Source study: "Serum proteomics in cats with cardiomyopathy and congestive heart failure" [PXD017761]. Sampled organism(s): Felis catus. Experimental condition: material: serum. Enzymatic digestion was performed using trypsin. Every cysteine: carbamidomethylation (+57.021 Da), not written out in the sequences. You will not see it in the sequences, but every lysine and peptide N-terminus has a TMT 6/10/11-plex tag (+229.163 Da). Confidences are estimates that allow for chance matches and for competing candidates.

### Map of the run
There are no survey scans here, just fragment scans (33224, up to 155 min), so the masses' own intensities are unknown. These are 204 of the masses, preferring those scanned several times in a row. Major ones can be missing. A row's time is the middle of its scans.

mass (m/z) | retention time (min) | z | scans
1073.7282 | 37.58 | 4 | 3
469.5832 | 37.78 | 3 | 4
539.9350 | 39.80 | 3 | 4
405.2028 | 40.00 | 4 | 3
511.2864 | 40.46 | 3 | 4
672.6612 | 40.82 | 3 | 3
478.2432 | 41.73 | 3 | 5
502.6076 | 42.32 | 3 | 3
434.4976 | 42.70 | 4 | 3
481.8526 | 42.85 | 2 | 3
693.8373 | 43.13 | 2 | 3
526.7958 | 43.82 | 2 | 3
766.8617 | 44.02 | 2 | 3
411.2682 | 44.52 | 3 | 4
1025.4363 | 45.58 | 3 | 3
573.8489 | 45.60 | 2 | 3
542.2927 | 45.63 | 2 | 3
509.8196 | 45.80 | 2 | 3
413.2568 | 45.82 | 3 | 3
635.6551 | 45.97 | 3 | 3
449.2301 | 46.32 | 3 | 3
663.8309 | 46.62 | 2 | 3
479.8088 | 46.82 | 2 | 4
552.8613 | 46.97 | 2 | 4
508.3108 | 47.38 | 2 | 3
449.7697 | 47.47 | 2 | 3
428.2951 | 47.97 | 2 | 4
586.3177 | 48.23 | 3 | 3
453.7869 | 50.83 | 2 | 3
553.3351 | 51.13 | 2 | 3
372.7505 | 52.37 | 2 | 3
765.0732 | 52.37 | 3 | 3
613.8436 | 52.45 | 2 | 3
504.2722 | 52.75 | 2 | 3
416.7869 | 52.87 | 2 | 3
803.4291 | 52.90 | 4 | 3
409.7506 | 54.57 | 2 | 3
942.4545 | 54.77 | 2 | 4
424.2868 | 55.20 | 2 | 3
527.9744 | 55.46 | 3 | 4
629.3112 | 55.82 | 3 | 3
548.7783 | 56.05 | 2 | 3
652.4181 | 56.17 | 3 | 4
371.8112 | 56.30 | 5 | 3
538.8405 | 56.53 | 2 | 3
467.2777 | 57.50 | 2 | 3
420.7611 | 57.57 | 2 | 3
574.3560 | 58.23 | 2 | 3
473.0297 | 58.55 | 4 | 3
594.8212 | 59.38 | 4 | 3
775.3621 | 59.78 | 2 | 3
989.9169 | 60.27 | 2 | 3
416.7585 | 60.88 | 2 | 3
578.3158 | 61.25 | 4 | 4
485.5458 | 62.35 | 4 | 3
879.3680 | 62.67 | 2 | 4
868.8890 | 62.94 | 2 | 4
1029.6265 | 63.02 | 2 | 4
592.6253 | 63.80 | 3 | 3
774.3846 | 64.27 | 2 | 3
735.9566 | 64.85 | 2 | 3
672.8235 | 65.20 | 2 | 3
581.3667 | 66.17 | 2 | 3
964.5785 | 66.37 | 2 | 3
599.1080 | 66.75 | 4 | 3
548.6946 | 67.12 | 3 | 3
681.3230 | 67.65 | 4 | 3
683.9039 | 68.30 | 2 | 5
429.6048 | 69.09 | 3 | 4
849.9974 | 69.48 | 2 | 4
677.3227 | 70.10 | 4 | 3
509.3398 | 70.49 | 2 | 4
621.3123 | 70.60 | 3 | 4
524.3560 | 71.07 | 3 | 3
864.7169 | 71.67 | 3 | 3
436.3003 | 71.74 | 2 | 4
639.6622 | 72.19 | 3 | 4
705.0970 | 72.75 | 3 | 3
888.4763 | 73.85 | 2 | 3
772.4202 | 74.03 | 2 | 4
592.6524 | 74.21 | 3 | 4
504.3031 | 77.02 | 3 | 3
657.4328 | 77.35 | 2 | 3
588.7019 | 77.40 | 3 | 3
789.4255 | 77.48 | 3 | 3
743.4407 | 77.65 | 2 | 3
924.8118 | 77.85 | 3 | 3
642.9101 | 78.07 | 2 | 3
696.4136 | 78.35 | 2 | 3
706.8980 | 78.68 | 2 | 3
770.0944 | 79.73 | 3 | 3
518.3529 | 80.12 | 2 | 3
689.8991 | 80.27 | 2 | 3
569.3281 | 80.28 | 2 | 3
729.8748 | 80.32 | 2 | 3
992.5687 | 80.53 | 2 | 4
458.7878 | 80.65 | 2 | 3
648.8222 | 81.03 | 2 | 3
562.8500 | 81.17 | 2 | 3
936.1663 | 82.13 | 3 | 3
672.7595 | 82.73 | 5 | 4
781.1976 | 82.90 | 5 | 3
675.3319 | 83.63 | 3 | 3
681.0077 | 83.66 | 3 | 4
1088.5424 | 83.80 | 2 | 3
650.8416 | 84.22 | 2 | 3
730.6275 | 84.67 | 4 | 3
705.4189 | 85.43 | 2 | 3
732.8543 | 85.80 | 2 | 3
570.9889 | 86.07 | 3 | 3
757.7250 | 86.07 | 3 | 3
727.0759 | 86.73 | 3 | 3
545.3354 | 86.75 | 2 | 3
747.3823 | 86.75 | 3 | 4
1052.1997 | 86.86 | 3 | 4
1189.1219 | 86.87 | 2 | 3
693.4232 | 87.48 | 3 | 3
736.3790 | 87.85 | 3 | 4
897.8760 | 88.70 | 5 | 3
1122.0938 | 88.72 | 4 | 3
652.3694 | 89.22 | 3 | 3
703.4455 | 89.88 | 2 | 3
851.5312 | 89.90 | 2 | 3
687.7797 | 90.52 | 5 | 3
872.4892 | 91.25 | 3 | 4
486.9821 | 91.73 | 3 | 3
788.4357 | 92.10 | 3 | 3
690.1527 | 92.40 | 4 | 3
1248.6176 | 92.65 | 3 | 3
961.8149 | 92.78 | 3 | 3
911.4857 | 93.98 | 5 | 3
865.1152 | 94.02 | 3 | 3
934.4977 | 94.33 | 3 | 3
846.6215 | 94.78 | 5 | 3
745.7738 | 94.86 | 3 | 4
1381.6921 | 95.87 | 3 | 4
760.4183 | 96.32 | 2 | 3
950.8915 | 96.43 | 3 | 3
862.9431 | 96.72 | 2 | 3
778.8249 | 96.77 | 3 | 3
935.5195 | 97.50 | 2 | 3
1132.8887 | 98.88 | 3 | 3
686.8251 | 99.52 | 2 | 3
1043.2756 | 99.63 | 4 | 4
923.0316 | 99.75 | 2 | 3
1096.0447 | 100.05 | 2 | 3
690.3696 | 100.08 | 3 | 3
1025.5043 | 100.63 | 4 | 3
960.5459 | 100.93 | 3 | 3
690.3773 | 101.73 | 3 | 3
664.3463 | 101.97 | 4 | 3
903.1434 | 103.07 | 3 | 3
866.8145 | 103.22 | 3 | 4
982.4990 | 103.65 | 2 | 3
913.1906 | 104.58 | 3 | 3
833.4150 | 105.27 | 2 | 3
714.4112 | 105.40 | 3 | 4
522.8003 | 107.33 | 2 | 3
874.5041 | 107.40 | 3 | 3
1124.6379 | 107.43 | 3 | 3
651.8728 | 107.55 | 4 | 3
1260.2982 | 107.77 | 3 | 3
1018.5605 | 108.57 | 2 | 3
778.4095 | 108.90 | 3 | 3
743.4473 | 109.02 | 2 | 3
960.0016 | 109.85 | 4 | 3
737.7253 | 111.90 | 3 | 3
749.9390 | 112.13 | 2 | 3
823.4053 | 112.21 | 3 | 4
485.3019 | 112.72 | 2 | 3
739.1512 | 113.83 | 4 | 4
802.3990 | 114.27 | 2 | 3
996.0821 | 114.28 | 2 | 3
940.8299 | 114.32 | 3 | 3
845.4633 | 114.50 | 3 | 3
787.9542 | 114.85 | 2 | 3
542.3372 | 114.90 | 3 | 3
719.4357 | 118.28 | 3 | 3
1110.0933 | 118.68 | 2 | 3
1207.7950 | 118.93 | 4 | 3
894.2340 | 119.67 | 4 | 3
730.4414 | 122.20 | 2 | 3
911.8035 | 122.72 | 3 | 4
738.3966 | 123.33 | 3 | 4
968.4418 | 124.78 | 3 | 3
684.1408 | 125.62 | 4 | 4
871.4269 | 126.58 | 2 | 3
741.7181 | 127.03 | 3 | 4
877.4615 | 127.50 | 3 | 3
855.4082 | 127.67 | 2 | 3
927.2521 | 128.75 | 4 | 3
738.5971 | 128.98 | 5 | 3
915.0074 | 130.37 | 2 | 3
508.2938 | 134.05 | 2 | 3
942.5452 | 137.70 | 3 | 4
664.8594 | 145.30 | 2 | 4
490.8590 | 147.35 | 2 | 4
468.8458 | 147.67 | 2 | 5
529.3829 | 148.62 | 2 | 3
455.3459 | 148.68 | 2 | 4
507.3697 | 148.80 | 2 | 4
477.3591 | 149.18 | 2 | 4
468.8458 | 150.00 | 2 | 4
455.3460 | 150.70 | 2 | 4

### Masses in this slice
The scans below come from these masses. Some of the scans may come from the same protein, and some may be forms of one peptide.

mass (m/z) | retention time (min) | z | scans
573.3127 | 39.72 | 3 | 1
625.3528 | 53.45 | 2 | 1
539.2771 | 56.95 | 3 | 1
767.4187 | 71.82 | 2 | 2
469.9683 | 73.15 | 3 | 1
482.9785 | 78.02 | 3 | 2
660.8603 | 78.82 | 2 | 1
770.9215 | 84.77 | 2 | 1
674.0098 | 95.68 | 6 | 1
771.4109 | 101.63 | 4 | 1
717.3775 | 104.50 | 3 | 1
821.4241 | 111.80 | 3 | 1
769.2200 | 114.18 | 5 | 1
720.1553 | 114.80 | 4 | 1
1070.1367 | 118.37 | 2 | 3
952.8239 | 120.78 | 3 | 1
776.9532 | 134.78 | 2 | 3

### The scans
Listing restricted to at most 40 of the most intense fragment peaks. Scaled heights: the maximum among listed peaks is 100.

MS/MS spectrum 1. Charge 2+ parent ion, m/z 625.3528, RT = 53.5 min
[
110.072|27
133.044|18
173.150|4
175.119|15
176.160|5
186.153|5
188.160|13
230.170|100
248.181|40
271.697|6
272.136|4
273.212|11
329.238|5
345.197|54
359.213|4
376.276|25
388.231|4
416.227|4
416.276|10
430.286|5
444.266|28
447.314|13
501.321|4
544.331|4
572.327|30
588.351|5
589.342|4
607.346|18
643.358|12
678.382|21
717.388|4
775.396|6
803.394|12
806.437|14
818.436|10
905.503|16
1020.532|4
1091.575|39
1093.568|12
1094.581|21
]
Top candidate: DVQACAK [99%]
Source protein: MACPF domain-containing protein (DNER, A0ABI8A6C1)
Explained peaks:
C(cam) immonium	133.044
whole tag	230.170
b1	345.197
y1	376.276
a2	416.276
y2-NH3	430.286
b2	444.266
y2	447.314
a3	544.331
b3	572.327
y3	607.346
b4	643.358
y4	678.382
a5	775.396
b5	803.394
y5	806.437
y6	905.503

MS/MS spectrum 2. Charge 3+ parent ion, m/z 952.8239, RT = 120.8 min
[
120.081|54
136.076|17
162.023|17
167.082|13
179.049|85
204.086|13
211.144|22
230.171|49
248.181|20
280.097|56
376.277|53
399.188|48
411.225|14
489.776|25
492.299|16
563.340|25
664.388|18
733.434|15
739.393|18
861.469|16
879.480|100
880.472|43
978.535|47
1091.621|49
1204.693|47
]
Top candidate: YVATSQVLLPSVDVLQGSDDFLTC [90%]
Source protein: Ig-like domain-containing protein (A0ABI7Y275)
Explained peaks:
F immonium	120.081
Y immonium	136.076
y1	179.049
internal-LP	211.144
whole tag	230.171
y2	280.097
internal-PSVD	399.188
b2	492.299
b3	563.340
b4	664.388
b6-H2O	861.469
b6	879.480
b7	978.535
b8	1091.621
b9	1204.693

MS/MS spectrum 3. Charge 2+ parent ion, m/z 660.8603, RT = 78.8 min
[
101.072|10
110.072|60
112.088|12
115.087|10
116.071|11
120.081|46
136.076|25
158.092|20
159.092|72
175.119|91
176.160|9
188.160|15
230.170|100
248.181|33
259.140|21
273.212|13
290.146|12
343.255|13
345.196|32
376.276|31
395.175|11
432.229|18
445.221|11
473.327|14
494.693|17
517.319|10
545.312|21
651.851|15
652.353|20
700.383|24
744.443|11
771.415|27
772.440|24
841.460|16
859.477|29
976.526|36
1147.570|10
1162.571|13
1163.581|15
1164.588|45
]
Top candidate: DSLNISWTR [99%]
Source protein: Ig-like domain-containing protein (A0ABI7Y275)
Explained peaks:
R-NH3 immonium	112.088
y1-NH3	158.092
W immonium	159.092
y1	175.119
whole tag	230.170
y2-NH3	259.140
b1	345.196
b2	432.229
y3-NH3	445.221
a3	517.319
b3	545.312
precursor-H2O++	651.851
precursor-NH3++	652.353
a5	744.443
b5	772.440
b6-H2O	841.460
b6	859.477
y8	976.526

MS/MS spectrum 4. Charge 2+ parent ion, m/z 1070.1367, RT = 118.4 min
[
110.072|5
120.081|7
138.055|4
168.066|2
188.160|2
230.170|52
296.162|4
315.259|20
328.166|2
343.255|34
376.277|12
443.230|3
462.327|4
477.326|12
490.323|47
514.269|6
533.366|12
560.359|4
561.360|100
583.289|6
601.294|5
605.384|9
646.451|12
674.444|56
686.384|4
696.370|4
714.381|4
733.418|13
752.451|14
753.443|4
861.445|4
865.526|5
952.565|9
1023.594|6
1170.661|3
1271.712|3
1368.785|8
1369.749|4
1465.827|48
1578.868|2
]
Top candidate: IFAIPPTFASIFQTK [99%]
Source protein: Ig-like domain-containing protein (A0ABI7Y275)
Explained peaks:
F immonium	120.081
whole tag	230.170
internal-PPT	296.162
a1	315.259
b1	343.255
y1	376.277
internal-PPTF	443.230
a2	462.327
y2	477.326
b2	490.323
internal-PPTFA	514.269
a3	533.366
b3	561.360
internal-PPTFAS	601.294
y3	605.384
a4	646.451
b4	674.444
y11++	733.418
y4	752.451
y5	865.526
y6	952.565
y7	1023.594
y8	1170.661
y9	1271.712
y10	1368.785
y11	1465.827

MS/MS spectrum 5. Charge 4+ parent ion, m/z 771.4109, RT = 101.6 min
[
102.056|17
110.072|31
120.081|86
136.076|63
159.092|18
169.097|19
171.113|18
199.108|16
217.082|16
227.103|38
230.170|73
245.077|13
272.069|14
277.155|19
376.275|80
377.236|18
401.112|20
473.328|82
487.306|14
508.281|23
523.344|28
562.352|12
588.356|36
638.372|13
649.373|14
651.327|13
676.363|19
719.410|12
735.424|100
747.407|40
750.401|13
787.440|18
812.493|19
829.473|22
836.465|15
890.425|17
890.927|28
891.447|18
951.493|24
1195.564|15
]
Top candidate: GISTFTDEDNTVYLLVVNHPDFK [99%]
Source protein: Paraoxonase (PON1, A0ABI7WBS0)
Explained peaks:
E immonium	102.056
H immonium	110.072
F immonium	120.081
Y immonium	136.076
internal-TD	217.082
whole tag	230.170
internal-DE	245.077
internal-YL	277.155
y1	376.275
b3	487.306
y2	523.344
b4	588.356
y3	638.372
y9++	649.373
b5	735.424
y11++	787.440
b6	836.465
b7	951.493
b9	1195.564

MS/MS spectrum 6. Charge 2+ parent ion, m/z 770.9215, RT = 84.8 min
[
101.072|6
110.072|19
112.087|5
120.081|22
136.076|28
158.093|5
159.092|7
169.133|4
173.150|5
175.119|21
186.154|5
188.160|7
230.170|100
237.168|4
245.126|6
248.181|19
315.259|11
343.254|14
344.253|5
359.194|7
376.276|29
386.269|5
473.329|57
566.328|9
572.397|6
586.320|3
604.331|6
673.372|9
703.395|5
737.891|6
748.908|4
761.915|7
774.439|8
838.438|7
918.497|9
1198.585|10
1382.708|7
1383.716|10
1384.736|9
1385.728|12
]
Top candidate: LTCVASGLTFSR [75%]
Explained peaks:
R-NH3 immonium	112.087
F immonium	120.081
y1-NH3	158.093
y1	175.119
whole tag	230.170
y2-NH3	245.126
a1	315.259
b1	343.254
internal-SGLT	359.194
b3-H2O	586.320
b3	604.331
b4	703.395
precursor-H2O++	761.915
b5	774.439
y8	838.438
b7	918.497
y11	1198.585

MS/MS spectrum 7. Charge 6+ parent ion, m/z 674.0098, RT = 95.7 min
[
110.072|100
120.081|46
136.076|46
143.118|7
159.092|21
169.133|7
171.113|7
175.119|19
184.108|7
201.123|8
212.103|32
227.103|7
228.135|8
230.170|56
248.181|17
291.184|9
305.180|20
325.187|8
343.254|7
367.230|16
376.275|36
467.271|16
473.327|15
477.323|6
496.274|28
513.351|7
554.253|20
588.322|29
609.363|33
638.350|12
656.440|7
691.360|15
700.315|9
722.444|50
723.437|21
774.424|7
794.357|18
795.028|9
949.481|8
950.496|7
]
Top candidate: HELLPNLNDIVAVGPEHFYATNDHYFVDHYLR with an M+1 precursor [85%]
Source protein: Paraoxonase (PON1, A0ABI7WBS0)
Explained peaks:
H immonium	110.072
F immonium	120.081
Y immonium	136.076
internal-VA-CO	143.118
internal-VA	171.113
y1	175.119
internal-PN-CO	184.108
internal-PN	212.103
internal-PE	227.103
internal-NL	228.135
whole tag	230.170
b3++	305.180
internal-LPN	325.187
b1	367.230
b6++	467.271
b2	496.274
internal-PNLND	554.253
y4	588.322
b3	609.363
b9++	638.350
b4	722.444
y19+++	794.357
y7	949.481

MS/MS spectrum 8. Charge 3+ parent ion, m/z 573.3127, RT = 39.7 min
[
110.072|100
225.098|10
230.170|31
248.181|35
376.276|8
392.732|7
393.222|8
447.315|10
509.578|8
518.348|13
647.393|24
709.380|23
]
Top candidate: HNLDHSHEAAK with an M+1 precursor [99%]
Source protein: Sulfhydryl oxidase (QSOX1, A0ABI7WBG7)
Explained peaks:
H immonium	110.072
internal-HS	225.098
whole tag	230.170
y1	376.276
y5++	392.732
y2	447.315
y3	518.348
y4	647.393
b4	709.380

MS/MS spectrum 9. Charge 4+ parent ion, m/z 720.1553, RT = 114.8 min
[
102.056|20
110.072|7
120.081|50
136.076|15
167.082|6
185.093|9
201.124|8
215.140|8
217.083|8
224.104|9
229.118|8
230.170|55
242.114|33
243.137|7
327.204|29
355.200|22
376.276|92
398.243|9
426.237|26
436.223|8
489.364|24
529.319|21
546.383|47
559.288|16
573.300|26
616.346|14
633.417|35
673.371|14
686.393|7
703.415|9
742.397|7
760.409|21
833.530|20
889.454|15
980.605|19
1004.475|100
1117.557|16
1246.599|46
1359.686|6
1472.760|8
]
Top candidate: GIESGSEDLEILPSGLAFISSGLK [99%]
Source protein: Paraoxonase (PON1, A0ABI7WBS0)
Explained peaks:
E immonium	102.056
F immonium	120.081
internal-PS-H2O	167.082
internal-PS	185.093
internal-IS	201.124
internal-ES	217.083
internal-PSG-H2O	224.104
internal-DL	229.118
whole tag	230.170
internal-PSG	242.114
internal-LPSG	355.200
y1	376.276
internal-PSGLA	426.237
y2	489.364
b3	529.319
y3	546.383
internal-PSGLAF	573.300
b4	616.346
y4	633.417
b5	673.371
y12++	703.415
b6-H2O	742.397
b6	760.409
y6	833.530
b7	889.454
y7	980.605
b8	1004.475
b9	1117.557
b10	1246.599
b11	1359.686
b12	1472.760

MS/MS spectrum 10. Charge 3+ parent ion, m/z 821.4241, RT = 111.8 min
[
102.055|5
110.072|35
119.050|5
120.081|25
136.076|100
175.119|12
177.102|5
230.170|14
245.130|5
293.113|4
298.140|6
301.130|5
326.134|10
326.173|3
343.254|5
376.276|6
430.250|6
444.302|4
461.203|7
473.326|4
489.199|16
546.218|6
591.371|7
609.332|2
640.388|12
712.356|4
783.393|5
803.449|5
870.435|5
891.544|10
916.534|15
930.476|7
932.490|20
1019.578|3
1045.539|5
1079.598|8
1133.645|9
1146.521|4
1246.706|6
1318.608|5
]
Top candidate: AEPLYELVTATDFAYSSTVR [99%]
Source protein: MACPF domain-containing protein (DNER, A0ABI8A6C1)
Explained peaks:
E immonium	102.055
F immonium	120.081
Y immonium	136.076
y1	175.119
whole tag	230.170
internal-YE	293.113
b2	430.250
b4	640.388
y6	712.356
y7	783.393
b5	803.449
y8	930.476
b6	932.490
y10	1146.521
y12	1318.608

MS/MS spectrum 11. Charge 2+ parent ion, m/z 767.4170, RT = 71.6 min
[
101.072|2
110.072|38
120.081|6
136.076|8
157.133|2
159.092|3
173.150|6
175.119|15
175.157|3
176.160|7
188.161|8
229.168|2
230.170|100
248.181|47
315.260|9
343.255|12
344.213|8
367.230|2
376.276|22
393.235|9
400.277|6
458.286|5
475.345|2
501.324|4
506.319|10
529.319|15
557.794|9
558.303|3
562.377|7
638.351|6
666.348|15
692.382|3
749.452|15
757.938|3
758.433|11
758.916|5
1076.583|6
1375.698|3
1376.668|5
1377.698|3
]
Top candidate: YIDGSFGMGK with an M+1 precursor [30%]
Source protein: Amine oxidase (AOC3, A0ABI7X855), if the peptide is right
Explained peaks:
F immonium	120.081
Y immonium	136.076
whole tag	230.170
y1	376.276
b1	393.235
b2	506.319

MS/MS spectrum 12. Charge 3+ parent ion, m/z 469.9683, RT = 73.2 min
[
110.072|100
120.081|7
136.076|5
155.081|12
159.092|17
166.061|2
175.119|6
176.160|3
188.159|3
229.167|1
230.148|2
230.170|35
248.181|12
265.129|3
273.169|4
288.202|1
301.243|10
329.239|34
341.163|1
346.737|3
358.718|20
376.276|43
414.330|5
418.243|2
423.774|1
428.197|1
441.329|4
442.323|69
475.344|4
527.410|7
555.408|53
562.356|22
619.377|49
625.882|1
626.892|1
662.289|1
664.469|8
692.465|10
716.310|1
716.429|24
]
Top candidate: VIIHPGWK [99%]
Source protein: Complement C1s (C1S, A0ABI7YR20)
Explained peaks:
H immonium	110.072
internal-PG	155.081
W immonium	159.092
whole tag	230.170
y2-NH3++	273.169
a1	301.243
b1	329.239
internal-PGW	341.163
b4++	346.737
y4++	358.718
y1	376.276
a2	414.330
b6++	423.774
b2	442.323
a3	527.410
b3	555.408
y2	562.356
y3	619.377
a4	664.469
b4	692.465
y4	716.429

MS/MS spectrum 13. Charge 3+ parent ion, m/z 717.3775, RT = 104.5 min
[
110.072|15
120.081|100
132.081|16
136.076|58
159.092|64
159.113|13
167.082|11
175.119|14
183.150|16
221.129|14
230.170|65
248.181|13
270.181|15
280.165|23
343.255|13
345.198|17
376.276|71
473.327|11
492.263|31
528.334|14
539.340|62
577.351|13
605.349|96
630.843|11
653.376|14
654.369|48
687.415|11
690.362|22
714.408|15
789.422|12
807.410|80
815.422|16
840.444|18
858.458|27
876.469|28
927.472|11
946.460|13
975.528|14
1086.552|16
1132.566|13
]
Top candidate: DFLPSSVTFSWN[Deamidated]YK [99%]
Source protein: Ig-like domain-containing protein (A0ABI7Y275)
Explained peaks:
F immonium	120.081
Y immonium	136.076
W immonium	159.092
whole tag	230.170
b1	345.198
y1	376.276
b2	492.263
y2	539.340
a3	577.351
b3	605.349
y3	654.369
b5	789.422
y4	840.444
b6-H2O	858.458
b6	876.469
y5	927.472
b7	975.528

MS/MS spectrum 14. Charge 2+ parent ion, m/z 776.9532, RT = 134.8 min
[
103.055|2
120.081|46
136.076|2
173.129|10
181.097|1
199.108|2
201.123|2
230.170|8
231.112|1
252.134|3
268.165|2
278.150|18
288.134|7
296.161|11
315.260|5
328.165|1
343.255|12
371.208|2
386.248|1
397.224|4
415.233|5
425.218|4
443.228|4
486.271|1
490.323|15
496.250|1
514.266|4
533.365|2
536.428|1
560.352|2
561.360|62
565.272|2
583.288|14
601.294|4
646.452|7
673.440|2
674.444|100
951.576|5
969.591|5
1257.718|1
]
Compared with scan 4, this peptide measures about 586.37 Da lighter. Shared peaks include that scan's b1, b2, b3 and b4.
Top candidate: IFAIPPTFASIF [55%]
Source protein: Ig-like domain-containing protein (A0ABI7Y275), if the peptide is right
Explained peaks:
F immonium	120.081
internal-SI-CO	173.129
internal-PT-H2O	181.097
internal-PT	199.108
internal-SI	201.123
whole tag	230.170
internal-PPT-H2O	278.150
internal-PPT	296.161
a1	315.260
b1	343.255
internal-PPTF	443.228
b2	490.323
internal-PPTFA	514.266
a3	533.365
b3	561.360
a4	646.452
b4	674.444
b7	969.591

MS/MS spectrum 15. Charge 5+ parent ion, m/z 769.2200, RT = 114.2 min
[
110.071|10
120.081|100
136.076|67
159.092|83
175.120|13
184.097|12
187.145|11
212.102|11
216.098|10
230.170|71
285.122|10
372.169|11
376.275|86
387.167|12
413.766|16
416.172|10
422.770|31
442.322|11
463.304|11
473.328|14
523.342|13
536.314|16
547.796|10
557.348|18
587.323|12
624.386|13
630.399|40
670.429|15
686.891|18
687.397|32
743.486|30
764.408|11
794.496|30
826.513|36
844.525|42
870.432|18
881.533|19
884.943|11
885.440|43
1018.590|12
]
Top candidate: VLSTLTITENAWLSQSVFTCNVEHSGLTFK with an M+1 precursor [75%]; alternatively VLSTLTITENAWLSQSVFTCN[Deamidated]VEHSGLTFK [5%]
Source protein: Ig-like domain-containing protein (A0ABI7Y275)
Explained peaks, taking the likeliest candidate:
H immonium	110.071
F immonium	120.081
W immonium	159.092
internal-SQ	216.098
whole tag	230.170
internal-NAW	372.169
y1	376.275
b2	442.322
y2	523.342
y3	624.386
b4	630.399
b5	743.486
y5	794.496
b6-H2O	826.513
b6	844.525
y6	881.533
y13++	884.943
y21+++	885.440
y7	1018.590

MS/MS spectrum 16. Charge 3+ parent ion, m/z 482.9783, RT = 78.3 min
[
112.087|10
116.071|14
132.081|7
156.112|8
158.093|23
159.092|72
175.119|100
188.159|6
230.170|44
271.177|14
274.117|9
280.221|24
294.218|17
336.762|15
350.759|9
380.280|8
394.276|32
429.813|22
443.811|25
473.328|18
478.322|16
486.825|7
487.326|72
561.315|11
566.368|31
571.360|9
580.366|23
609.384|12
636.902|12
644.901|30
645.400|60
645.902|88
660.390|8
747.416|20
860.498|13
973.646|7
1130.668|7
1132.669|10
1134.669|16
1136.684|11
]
Top candidate: KISVSWLR [99%]
Source protein: Ig-like domain-containing protein (A0ABI7Y275)
Explained peaks:
R-NH3 immonium	112.087
y1-NH3	158.093
W immonium	159.092
y1	175.119
whole tag	230.170
y2-NH3	271.177
internal-SW	274.117
b1++	294.218
b2++	350.759
b3++	394.276
b4++	443.811
b5-H2O++	478.322
b5++	487.326
y4	561.315
b6-H2O++	571.360
b6++	580.366
b7++	636.902
y6	747.416
y7	860.498
b5	973.646

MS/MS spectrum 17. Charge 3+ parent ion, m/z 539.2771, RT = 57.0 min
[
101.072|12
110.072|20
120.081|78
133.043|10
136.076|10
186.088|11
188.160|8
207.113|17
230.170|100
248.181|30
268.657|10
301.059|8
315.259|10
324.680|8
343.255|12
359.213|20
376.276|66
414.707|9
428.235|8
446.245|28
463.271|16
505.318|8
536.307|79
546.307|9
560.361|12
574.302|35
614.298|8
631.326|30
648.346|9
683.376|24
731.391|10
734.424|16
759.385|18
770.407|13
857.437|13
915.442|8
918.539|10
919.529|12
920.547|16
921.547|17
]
Top candidate: ESQGQSSFCK [99%]
Source protein: Selenoprotein P N-terminal domain-containing protein (TYROBP, A0ABI7YQN8)
Explained peaks:
Q immonium	101.072
F immonium	120.081
C(cam) immonium	133.043
internal-QG	186.088
whole tag	230.170
y2++	268.657
b1	359.213
y1	376.276
b2-H2O	428.235
b2	446.245
y2	536.307
a3	546.307
b3	574.302
b4-NH3	614.298
b4	631.326
y3	683.376
a5	731.391
b5	759.385
y4	770.407
y5	857.437
b7-H2O	915.442

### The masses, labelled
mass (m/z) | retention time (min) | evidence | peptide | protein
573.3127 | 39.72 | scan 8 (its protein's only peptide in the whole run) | HNLDHSHEAAK with an M+1 precursor | QSOX1 (rests on one peptide)
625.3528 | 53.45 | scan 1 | DVQACAK | DNER
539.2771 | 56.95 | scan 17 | ESQGQSSFCK | TYROBP
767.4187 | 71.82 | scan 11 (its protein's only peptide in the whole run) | YIDGSFGMGK with an M+1 precursor (only a guess) | AOC3, if the peptide is right (rests on one peptide)
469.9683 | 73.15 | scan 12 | VIIHPGWK | C1S
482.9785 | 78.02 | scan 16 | KISVSWLR | Ig-like domain-containing protein (A0ABI7Y275)
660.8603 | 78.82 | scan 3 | DSLNISWTR | Ig-like domain-containing protein (A0ABI7Y275)
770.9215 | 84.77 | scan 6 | LTCVASGLTFSR (uncertain) | -
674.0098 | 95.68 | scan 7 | HELLPNLNDIVAVGPEHFYATNDHYFVDHYLR with an M+1 precursor | PON1
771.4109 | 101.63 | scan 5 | GISTFTDEDNTVYLLVVNHPDFK | PON1
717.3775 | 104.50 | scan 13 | DFLPSSVTFSWN[Deamidated]YK | Ig-like domain-containing protein (A0ABI7Y275)
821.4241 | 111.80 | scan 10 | AEPLYELVTATDFAYSSTVR | DNER
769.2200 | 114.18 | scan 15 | VLSTLTITENAWLSQSVFTCNVEHSGLTFK with an M+1 precursor (uncertain) | Ig-like domain-containing protein (A0ABI7Y275)
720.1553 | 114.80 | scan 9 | GIESGSEDLEILPSGLAFISSGLK | PON1
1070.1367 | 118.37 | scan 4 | IFAIPPTFASIFQTK | Ig-like domain-containing protein (A0ABI7Y275)
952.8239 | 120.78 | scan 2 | YVATSQVLLPSVDVLQGSDDFLTC | Ig-like domain-containing protein (A0ABI7Y275)
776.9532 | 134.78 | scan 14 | IFAIPPTFASIF (uncertain) | Ig-like domain-containing protein (A0ABI7Y275), if the peptide is right

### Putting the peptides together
- Scans 1 and 10: 2 peptides of MACPF domain-containing protein (DNER, A0ABI8A6C1). These scans cover residues 546-552 and 639-658 of its 766 residues.
- Scans 2, 3, 4, 13, 15 and 16: 6 peptides of Ig-like domain-containing protein (A0ABI7Y275). These scans cover residues 7-20, 42-65, 121-128, 156-185, 202-216 and 231-239 of its 256 residues. Scan 14 may belong here too.
- Scans 5, 7 and 9: 3 peptides of Paraoxonase (PON1, A0ABI7WBS0). These scans cover residues 47-70, 116-138 and 161-192 of its 333 residues.